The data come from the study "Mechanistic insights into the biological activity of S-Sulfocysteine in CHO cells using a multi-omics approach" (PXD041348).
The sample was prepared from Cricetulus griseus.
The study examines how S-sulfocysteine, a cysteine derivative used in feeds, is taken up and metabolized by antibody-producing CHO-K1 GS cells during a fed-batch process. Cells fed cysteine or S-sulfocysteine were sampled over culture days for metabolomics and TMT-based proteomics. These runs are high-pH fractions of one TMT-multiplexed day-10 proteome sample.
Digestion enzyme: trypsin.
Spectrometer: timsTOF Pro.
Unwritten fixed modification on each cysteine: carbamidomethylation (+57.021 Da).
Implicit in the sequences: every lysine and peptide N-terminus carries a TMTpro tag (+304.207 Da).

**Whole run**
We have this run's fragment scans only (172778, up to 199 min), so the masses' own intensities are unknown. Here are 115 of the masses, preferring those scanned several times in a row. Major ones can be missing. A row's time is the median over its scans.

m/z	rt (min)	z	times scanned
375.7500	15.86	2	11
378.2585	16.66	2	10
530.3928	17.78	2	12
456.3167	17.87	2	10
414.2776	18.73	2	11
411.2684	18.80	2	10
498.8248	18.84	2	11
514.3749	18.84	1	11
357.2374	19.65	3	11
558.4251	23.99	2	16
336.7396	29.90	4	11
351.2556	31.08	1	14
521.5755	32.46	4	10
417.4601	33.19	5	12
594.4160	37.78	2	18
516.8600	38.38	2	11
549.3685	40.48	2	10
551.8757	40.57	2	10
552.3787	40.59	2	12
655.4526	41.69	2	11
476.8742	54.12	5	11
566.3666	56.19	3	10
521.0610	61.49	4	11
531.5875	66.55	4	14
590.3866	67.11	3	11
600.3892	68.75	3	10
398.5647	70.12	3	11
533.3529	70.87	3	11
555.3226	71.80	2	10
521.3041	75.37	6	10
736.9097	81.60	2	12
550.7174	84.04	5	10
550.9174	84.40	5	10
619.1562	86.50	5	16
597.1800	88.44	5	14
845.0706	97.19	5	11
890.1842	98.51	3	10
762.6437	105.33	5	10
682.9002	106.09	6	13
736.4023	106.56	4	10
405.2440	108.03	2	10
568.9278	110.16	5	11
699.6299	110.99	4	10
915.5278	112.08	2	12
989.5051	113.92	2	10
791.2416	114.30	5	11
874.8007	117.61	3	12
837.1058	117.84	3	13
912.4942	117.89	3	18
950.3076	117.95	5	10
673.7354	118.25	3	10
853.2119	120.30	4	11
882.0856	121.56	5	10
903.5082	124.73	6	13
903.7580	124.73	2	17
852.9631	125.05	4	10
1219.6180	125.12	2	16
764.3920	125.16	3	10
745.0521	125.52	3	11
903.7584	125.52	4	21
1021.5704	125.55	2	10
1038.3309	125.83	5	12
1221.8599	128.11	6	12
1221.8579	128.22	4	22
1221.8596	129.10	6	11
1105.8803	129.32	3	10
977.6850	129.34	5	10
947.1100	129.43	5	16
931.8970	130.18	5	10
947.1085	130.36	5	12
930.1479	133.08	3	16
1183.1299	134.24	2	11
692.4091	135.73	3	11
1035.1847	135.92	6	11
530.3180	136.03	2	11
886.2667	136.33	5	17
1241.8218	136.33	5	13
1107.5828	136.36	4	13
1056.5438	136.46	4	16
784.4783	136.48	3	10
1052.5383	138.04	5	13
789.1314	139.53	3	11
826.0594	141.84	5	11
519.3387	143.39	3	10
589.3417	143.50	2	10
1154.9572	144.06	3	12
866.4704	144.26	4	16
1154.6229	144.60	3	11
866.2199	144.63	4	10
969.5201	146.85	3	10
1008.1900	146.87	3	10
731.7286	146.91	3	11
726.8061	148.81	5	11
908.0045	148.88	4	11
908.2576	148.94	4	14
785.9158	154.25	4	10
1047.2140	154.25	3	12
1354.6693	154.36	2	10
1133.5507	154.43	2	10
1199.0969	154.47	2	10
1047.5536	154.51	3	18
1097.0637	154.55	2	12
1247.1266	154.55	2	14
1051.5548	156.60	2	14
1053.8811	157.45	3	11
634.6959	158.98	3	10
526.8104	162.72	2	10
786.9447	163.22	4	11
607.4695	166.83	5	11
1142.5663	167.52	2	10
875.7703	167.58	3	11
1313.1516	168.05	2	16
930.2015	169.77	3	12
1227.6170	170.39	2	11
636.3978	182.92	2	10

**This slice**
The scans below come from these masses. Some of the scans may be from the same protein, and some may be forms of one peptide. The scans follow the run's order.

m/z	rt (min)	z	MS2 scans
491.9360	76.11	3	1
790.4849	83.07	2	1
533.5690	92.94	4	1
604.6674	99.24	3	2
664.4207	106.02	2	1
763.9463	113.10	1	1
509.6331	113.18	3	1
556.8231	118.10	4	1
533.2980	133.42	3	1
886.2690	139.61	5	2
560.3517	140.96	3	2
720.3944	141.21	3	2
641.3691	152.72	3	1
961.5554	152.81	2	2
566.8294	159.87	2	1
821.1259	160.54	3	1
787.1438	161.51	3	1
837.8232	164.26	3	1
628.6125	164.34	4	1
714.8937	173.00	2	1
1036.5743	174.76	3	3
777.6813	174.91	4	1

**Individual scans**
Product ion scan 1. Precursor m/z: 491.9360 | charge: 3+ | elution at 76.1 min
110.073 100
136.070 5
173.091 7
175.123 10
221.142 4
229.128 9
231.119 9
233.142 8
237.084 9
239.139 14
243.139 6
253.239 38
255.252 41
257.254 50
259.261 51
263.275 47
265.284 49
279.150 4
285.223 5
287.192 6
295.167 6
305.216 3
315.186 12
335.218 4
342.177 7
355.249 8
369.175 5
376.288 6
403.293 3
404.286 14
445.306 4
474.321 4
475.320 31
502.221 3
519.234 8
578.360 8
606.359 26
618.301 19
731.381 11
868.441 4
Interpretation: VAMHLVCPSR, probability 99%
From: Beta-1,4-glucuronyltransferase 1 (B4gat1, G3I2H6)
Peak annotations: 110.073 immonium H; 305.216 tag ion; 342.177 y3-NH3; 376.288 a1; 404.286 b1; 475.320 b2; 519.234 y4; 578.360 a3; 606.359 b3; 618.301 y5; 731.381 y6; 868.441 y7

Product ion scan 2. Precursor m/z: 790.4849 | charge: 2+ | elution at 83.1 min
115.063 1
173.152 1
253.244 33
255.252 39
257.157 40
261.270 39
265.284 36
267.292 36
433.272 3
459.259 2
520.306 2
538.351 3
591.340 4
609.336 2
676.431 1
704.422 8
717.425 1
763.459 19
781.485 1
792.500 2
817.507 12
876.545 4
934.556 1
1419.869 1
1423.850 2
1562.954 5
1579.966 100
Interpretation: QSALLPQSK, probability 90%
From: Protein SET (LOC100756057, A0A9J7JCQ1)
Peak annotations: 433.272 b1; 520.306 b2; 538.351 y2; 591.340 b3; 676.431 a4; 704.422 b4; 763.459 y4; 781.485 p-H2O(2+); 817.507 b5; 876.545 y5; 1579.966 p

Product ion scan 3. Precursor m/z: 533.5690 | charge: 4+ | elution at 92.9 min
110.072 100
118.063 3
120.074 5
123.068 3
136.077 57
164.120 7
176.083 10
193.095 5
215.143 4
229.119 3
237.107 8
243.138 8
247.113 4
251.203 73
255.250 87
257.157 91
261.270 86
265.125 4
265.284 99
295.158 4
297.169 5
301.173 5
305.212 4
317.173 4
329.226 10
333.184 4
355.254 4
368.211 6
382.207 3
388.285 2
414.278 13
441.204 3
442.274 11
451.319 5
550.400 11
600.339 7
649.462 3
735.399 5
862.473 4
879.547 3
Interpretation: HTGYVIELQHVVK, probability 99%
From: Glutamine--tRNA ligase (H671_4g13282, A0A061I7C5)
Peak annotations: 110.072 immonium H; 136.077 immonium Y; 305.212 tag ion; 382.207 b4(2+); 414.278 a1; 442.274 b1; 451.319 y1; 600.339 b3; 649.462 y3; 862.473 b5

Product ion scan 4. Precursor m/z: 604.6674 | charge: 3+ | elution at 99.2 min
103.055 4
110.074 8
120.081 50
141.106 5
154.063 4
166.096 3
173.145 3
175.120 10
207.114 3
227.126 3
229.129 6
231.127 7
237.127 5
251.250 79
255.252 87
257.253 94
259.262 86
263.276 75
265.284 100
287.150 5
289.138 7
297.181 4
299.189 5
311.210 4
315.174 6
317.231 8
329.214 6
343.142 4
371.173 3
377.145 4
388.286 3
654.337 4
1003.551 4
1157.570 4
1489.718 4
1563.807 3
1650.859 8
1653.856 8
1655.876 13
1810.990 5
Interpretation: SFDKFQFER, probability 90%
From: Glutamine--tRNA ligase (H671_4g13282, A0A061I7C5)
Peak annotations: 120.081 immonium F; 175.120 y1; 654.337 b3

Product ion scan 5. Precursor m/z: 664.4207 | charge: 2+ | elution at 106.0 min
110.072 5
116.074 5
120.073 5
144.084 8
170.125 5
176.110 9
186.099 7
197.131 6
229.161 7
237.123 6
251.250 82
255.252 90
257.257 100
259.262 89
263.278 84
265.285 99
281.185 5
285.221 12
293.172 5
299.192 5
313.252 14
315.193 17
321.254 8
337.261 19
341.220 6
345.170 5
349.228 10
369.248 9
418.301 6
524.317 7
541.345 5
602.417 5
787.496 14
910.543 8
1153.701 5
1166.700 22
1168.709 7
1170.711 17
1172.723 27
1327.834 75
Interpretation: LALGQPVGLR, probability 90%
From: Glutamine--tRNA ligase (H671_4g13282, A0A061I7C5)
Peak annotations: 418.301 b1; 524.317 y5-NH3; 541.345 y5; 602.417 b3; 787.496 b5; 910.543 y9; 1327.834 p

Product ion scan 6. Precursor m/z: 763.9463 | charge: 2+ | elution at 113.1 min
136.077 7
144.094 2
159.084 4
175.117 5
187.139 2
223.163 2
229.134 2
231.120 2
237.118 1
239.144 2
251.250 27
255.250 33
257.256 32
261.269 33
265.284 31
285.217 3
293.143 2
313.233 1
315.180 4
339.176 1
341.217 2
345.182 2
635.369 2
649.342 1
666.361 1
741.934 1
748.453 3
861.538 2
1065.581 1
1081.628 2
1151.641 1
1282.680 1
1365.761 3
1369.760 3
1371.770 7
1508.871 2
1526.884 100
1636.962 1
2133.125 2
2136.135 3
Interpretation: ATGTLLYGLASR, probability 90%
From: Glutamine--tRNA ligase (H671_4g13282, A0A061I7C5)
Peak annotations: 136.077 immonium Y; 175.117 y1; 315.180 y3-H2O; 635.369 b4; 666.361 y6; 748.453 b5; 861.538 b6; 1081.628 b8; 1151.641 y11; 1526.884 p

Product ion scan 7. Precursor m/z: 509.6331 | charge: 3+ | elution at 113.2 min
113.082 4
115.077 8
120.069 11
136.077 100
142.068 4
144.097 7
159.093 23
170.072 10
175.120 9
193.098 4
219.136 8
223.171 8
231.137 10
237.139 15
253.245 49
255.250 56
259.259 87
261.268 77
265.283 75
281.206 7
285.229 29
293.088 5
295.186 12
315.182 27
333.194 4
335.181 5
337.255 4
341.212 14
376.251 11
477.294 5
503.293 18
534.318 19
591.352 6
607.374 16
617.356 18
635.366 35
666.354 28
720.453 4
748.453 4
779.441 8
Same neutral mass as scan 6, in a different charge state and at about the same time. Recurring here: scan 6's b4, b5, y1 and y6.
Interpretation: ATGTLLYGLASR, probability 99%
From: Glutamine--tRNA ligase (H671_4g13282, A0A061I7C5)
Peak annotations: 136.077 immonium Y; 175.120 y1; 315.182 y3-H2O; 333.194 y3; 376.251 b1; 477.294 b2; 503.293 y5; 534.318 b3; 607.374 a4; 617.356 b4-H2O; 635.366 b4; 666.354 y6; 720.453 a5; 748.453 b5; 779.441 y7

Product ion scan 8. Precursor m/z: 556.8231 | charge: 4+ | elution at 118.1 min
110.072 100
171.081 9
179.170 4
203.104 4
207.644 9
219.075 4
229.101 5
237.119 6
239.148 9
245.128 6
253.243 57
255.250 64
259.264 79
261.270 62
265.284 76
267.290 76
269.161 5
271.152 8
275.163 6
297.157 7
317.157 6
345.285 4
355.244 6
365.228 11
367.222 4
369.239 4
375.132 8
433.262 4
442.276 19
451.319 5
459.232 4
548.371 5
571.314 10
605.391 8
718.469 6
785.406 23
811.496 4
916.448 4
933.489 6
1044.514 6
Interpretation: HEVDMQVLHLLGPK, probability 99%
From: Glutamine--tRNA ligase (H671_4g13282, A0A061I7C5)
Peak annotations: 110.072 immonium H; 375.132 internal-DMQ; 442.276 b1; 451.319 y1; 548.371 y2; 571.314 b2; 605.391 y3; 718.469 y4; 785.406 b4; 916.448 b5; 1044.514 b6

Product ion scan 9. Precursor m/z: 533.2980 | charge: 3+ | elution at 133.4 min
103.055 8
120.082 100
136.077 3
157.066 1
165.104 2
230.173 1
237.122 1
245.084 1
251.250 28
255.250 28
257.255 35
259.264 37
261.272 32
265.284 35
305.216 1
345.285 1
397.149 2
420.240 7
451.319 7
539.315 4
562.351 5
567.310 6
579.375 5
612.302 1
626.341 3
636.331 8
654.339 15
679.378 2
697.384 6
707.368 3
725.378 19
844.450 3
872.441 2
Interpretation: DFSAFFQK, probability 99%
From: Mitochondrial proton/calcium exchanger protein (Letm1, A0A9J7EYX3)
Peak annotations: 120.082 immonium F; 305.216 tag ion; 420.240 b1; 451.319 y1; 539.315 a2; 562.351 y2-NH3; 567.310 b2; 579.375 y2; 626.341 a3; 636.331 b3-H2O; 654.339 b3; 697.384 a4; 707.368 b4-H2O; 725.378 b4; 844.450 a5; 872.441 b5

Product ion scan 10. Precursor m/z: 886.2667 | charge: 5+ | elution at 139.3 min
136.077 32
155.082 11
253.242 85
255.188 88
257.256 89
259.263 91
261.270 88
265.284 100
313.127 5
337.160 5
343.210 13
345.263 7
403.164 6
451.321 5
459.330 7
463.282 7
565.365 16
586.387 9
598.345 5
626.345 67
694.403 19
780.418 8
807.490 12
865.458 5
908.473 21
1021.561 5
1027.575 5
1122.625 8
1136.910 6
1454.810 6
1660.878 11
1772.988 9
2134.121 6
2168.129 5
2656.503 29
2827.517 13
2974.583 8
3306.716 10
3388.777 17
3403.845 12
Interpretation: no confident match

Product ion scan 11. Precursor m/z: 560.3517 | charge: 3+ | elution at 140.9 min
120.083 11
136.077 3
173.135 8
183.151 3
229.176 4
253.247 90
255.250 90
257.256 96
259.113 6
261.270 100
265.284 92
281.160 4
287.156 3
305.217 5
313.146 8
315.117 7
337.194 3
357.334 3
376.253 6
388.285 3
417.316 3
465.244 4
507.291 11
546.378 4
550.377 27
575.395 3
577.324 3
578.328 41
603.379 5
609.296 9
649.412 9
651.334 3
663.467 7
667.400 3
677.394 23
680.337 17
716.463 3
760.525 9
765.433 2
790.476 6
Interpretation: AMAVLEPLKV, probability 90%
From: Glutamine--tRNA ligase (H671_4g13282, A0A061I7C5)
Peak annotations: 376.253 b1; 507.291 b2; 578.328 b3; 663.467 y3; 677.394 b4; 760.525 y4; 790.476 b5

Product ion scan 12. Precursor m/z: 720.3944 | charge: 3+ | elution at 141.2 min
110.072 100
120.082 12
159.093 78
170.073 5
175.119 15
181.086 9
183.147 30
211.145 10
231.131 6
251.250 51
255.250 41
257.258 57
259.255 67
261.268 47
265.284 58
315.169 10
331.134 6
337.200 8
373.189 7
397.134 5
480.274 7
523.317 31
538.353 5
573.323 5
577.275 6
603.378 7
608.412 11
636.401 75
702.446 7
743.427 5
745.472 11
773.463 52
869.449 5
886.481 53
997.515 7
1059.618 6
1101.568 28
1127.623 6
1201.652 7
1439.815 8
Interpretation: AFIHWVSQPLVCEIR, probability 99%
From: Glutamine--tRNA ligase (H671_4g13282, A0A061I7C5)
Peak annotations: 110.072 immonium H; 120.082 immonium F; 159.093 immonium W; 175.119 y1; 183.147 internal-PL-CO; 211.145 internal-PL; 373.189 internal-WVS; 480.274 b5(2+); 523.317 b2; 573.323 b7(2+); 577.275 y4; 608.412 a3; 636.401 b3; 773.463 b4; 869.449 y7-NH3; 886.481 y7; 997.515 y8-NH3; 1101.568 y9; 1127.623 b7-H2O

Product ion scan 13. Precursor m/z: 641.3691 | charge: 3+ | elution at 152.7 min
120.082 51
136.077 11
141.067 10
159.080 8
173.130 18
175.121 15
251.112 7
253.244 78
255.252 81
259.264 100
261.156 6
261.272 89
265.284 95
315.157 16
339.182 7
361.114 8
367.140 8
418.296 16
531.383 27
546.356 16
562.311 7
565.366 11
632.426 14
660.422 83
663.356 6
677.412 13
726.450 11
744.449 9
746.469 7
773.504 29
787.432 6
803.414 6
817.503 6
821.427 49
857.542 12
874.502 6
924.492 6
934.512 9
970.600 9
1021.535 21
Interpretation: LLELQSIGTNNFLR, probability 99%
From: Mitochondrial proton/calcium exchanger protein (Letm1, A0A9J7EYX3)
Peak annotations: 120.082 immonium F; 175.121 y1; 418.296 b1; 531.383 b2; 632.426 a3; 660.422 b3; 663.356 y5; 773.504 b4; 803.414 y7-H2O; 821.427 y7; 934.512 y8; 970.600 b6-H2O; 1021.535 y9

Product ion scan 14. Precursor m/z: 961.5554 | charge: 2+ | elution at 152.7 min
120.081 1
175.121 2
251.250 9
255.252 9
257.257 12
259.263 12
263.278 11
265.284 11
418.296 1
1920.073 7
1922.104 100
Interpretation: LLELQSIGTNNFLR, probability 60%; none of these, probability 40%
From: Mitochondrial proton/calcium exchanger protein (Letm1, A0A9J7EYX3), if the peptide is right
Peak annotations: 120.081 immonium F; 175.121 y1; 418.296 b1; 1922.104 p

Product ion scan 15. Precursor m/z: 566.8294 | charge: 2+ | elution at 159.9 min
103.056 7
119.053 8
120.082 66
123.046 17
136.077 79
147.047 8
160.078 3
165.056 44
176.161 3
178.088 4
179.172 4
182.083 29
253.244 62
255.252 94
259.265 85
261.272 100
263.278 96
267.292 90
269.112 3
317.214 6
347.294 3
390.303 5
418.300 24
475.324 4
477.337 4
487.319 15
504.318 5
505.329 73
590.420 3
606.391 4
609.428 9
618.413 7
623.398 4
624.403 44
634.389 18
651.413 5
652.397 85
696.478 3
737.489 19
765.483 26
Interpretation: LSFLVSY, probability 99%
From: Glutamine--tRNA ligase (H671_4g13282, A0A061I7C5)
Peak annotations: 120.082 immonium F; 136.077 immonium Y; 182.083 y1; 269.112 y2; 390.303 a1; 418.300 b1; 477.337 a2; 487.319 b2-H2O; 505.329 b2; 624.403 a3; 634.389 b3-H2O; 652.397 b3; 737.489 a4; 765.483 b4

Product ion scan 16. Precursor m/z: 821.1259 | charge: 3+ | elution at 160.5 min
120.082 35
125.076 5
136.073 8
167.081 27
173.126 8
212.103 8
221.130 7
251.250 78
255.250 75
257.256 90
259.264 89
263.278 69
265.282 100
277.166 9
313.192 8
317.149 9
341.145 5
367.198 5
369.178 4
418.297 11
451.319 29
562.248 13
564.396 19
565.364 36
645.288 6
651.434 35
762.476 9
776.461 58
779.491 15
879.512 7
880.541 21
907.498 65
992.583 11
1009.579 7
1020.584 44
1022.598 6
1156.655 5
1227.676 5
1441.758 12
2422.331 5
Interpretation: LFPNMLPSTFETQSIK, probability 99%
From: Mitochondrial proton/calcium exchanger protein (Letm1, A0A9J7EYX3)
Peak annotations: 120.082 immonium F; 418.297 b1; 451.319 y1; 562.248 internal-PSTFE; 564.396 y2; 565.364 b2; 651.434 y3; 776.461 b4; 779.491 y4; 880.541 y5; 907.498 b5; 992.583 a6; 1009.579 y6; 1020.584 b6; 1156.655 y7

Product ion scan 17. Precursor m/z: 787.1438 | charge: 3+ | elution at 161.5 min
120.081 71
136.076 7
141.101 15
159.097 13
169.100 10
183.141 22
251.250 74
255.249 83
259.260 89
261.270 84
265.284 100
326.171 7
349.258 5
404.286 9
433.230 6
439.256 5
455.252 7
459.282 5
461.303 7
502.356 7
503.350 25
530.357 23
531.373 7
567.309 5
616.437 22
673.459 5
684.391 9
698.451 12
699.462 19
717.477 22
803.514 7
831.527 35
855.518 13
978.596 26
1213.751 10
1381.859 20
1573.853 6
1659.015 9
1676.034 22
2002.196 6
Interpretation: VVITNFPAPKPLDIQV, probability 99%
From: Glutamine--tRNA ligase (H671_4g13282, A0A061I7C5)
Peak annotations: 120.081 immonium F; 326.171 internal-PLD; 404.286 b1; 439.256 internal-PLDI; 503.350 b2; 616.437 b3; 684.391 y6; 698.451 internal-PAPK; 699.462 b4-H2O; 717.477 b4; 831.527 b5; 978.596 b6; 1213.751 y8; 1381.859 y10; 1659.015 b10-NH3; 1676.034 b10

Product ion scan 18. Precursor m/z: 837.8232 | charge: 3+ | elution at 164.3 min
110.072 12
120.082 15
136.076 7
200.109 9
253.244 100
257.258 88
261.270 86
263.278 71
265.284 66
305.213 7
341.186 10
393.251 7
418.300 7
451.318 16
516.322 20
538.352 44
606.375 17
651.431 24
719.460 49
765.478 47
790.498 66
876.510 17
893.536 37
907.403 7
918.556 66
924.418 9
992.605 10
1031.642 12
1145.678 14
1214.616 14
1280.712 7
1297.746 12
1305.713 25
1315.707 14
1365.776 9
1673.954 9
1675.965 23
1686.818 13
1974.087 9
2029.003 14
Interpretation: ISTLAQLNCTLVQNLSK, probability 99%
From: G2/mitotic-specific cyclin-B1 (CCNB1, Q08301)
Peak annotations: 305.213 tag ion; 418.300 b1; 451.318 y1; 538.352 y2; 606.375 b3; 651.431 y3; 719.460 b4; 765.478 y4; 790.498 b5; 876.510 y5-NH3; 893.536 y5; 918.556 b6; 992.605 y6; 1031.642 b7; 1145.678 b8; 1305.713 b9; 1974.087 b15

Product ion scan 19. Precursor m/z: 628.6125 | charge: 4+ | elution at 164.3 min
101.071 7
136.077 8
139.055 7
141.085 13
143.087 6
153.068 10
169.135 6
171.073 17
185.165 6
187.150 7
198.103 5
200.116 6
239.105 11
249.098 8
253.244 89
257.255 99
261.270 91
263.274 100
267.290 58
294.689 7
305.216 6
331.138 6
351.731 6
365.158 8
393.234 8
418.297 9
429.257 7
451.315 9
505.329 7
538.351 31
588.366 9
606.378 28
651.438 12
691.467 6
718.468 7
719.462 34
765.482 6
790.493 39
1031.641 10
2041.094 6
The same neutral mass as scan 18, at another charge and at about the same time. The peaks in common include scan 18's b3, b4, b5, b7, y1, y2, y3 and y4.
Interpretation: ISTLAQLNCTLVQNLSK, probability 99%
From: G2/mitotic-specific cyclin-B1 (CCNB1, Q08301)
Peak annotations: 101.071 immonium Q; 305.216 tag ion; 418.297 b1; 451.315 y1; 505.329 b2; 538.351 y2; 588.366 b3-H2O; 606.378 b3; 651.438 y3; 691.467 a4; 719.462 b4; 765.482 y4; 790.493 b5; 1031.641 b7

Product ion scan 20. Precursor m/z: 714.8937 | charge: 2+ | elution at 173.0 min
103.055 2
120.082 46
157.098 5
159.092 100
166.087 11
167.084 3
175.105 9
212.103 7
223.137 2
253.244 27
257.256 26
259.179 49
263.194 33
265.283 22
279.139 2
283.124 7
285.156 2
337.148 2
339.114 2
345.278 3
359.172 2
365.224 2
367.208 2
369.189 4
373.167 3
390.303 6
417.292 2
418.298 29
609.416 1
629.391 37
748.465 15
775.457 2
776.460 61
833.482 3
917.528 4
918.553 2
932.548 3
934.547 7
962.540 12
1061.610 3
Interpretation: IPNFWVTTF, probability 98%
From: Protein SET (LOC100756057, A0A9J7JCQ1)
Peak annotations: 120.082 immonium F; 159.092 immonium W; 166.087 y1; 212.103 internal-PN; 359.172 internal-PNF; 390.303 a1; 418.298 b1; 629.391 b3; 748.465 a4; 776.460 b4; 934.547 a5; 962.540 b5; 1061.610 b6

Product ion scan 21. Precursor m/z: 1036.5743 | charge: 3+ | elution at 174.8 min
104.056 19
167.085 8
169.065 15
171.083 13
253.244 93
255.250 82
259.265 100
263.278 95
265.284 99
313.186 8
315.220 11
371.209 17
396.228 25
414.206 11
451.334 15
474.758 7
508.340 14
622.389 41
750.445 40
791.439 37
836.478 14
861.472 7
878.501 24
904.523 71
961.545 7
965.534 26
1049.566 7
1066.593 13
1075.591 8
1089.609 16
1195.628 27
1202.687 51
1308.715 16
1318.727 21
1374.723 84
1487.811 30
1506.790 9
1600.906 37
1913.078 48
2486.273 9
Interpretation: VQQMIGQIDGLIAQLETSQQNGK, probability 99%
From: Mitochondrial proton/calcium exchanger protein (Letm1, A0A9J7EYX3)
Peak annotations: 313.186 internal-IAQ; 474.758 y6-NH3(2+); 508.340 y2; 622.389 y3; 750.445 y4; 791.439 b4; 861.472 y5-NH3; 878.501 y5; 904.523 b5; 961.545 b6; 965.534 y6; 1049.566 y7-NH3; 1066.593 y7; 1089.609 b7; 1195.628 y8; 1202.687 b8; 1308.715 y9; 1374.723 b10; 1487.811 b11; 1600.906 b12; 1913.078 b15

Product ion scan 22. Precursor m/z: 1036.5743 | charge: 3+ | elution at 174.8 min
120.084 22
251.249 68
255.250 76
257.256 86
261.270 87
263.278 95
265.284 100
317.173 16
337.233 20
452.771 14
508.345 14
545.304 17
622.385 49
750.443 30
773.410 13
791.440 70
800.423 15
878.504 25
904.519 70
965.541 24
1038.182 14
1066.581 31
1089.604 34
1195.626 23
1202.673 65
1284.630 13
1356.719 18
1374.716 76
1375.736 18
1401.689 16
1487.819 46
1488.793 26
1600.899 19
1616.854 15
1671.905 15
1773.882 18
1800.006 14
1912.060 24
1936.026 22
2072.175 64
Same precursor as scan 21 and at about the same time. Shared peaks include that scan's b12, y2, y3, y4, y5, y6, y7 and y8.
Interpretation: VQQMIGQIDGLIAQLETSQQNGK, probability 99%
From: Mitochondrial proton/calcium exchanger protein (Letm1, A0A9J7EYX3)
Peak annotations: 508.345 y2; 622.385 y3; 750.443 y4; 791.440 b4; 878.504 y5; 904.519 b5; 965.541 y6; 1066.581 y7; 1089.604 b7; 1195.626 y8; 1202.673 b8; 1356.719 b10-H2O; 1374.716 b10; 1487.819 b11; 1600.899 b12; 1800.006 b14

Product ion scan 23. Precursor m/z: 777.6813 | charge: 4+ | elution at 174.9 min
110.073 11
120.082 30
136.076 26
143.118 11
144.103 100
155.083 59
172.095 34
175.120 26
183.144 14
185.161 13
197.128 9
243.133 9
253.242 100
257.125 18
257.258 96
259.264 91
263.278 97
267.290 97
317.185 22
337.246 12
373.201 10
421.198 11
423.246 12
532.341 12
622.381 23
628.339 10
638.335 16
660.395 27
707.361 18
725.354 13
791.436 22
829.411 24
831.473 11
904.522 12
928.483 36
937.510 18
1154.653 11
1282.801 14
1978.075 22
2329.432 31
Same neutral mass as scan 21, at another charge and at about the same time. The peaks in common include scan 21's b4, b5 and y3.
Interpretation: VQQMIGQIDGLIAQLETSQQNGK, probability 60%; none of these, probability 40%
From: Mitochondrial proton/calcium exchanger protein (Letm1, A0A9J7EYX3), if the peptide is right
Peak annotations: 532.341 b2; 622.381 y3; 660.395 b3; 791.436 b4; 904.522 b5

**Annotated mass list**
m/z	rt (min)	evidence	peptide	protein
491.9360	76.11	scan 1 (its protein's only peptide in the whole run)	VAMHLVCPSR	B4gat1 (rests on one peptide)
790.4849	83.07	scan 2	QSALLPQSK	Protein SET (A0A9J7JCQ1)
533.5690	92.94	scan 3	HTGYVIELQHVVK	Glutamine--tRNA ligase (A0A061I7C5)
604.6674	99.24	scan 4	SFDKFQFER	Glutamine--tRNA ligase (A0A061I7C5)
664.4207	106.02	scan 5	LALGQPVGLR	Glutamine--tRNA ligase (A0A061I7C5)
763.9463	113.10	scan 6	ATGTLLYGLASR	Glutamine--tRNA ligase (A0A061I7C5)
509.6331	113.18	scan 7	ATGTLLYGLASR	Glutamine--tRNA ligase (A0A061I7C5)
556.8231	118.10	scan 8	HEVDMQVLHLLGPK	Glutamine--tRNA ligase (A0A061I7C5)
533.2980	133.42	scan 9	DFSAFFQK	Letm1
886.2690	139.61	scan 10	not assigned	-
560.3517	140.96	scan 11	AMAVLEPLKV	Glutamine--tRNA ligase (A0A061I7C5)
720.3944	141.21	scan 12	AFIHWVSQPLVCEIR	Glutamine--tRNA ligase (A0A061I7C5)
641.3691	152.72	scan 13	LLELQSIGTNNFLR	Letm1
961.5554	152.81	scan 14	LLELQSIGTNNFLR (uncertain)	Letm1, if the peptide is right
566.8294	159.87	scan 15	LSFLVSY	Glutamine--tRNA ligase (A0A061I7C5)
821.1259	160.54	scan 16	LFPNMLPSTFETQSIK	Letm1
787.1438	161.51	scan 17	VVITNFPAPKPLDIQV	Glutamine--tRNA ligase (A0A061I7C5)
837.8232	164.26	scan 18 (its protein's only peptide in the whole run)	ISTLAQLNCTLVQNLSK	CCNB1 (rests on one peptide)
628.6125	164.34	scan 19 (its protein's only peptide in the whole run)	ISTLAQLNCTLVQNLSK	CCNB1 (rests on one peptide)
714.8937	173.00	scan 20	IPNFWVTTF	Protein SET (A0A9J7JCQ1)
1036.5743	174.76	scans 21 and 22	VQQMIGQIDGLIAQLETSQQNGK	Letm1
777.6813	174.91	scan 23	VQQMIGQIDGLIAQLETSQQNGK (uncertain)	Letm1, if the peptide is right

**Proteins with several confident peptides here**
- Scans 2 and 20: 2 peptides of Protein SET (LOC100756057, A0A9J7JCQ1). These scans cover residues 78-86 and 162-170 of its 359 residues.
- Scans 3, 4, 5, 6, 7, 8, 11, 12, 15 and 17: 9 peptides of Glutamine--tRNA ligase (H671_4g13282, A0A061I7C5). These scans cover residues 51-62, 69-75, 186-199, 601-625, 663-685, 709-723 and 770-778 of its 808 residues.
- Scans 9, 13, 16, 21 and 22: 4 peptides of Mitochondrial proton/calcium exchanger protein (Letm1, A0A9J7EYX3). These scans cover residues 375-390, 429-436, 476-489 and 756-778 of its 883 residues. Scans 14 and 23 may belong here too.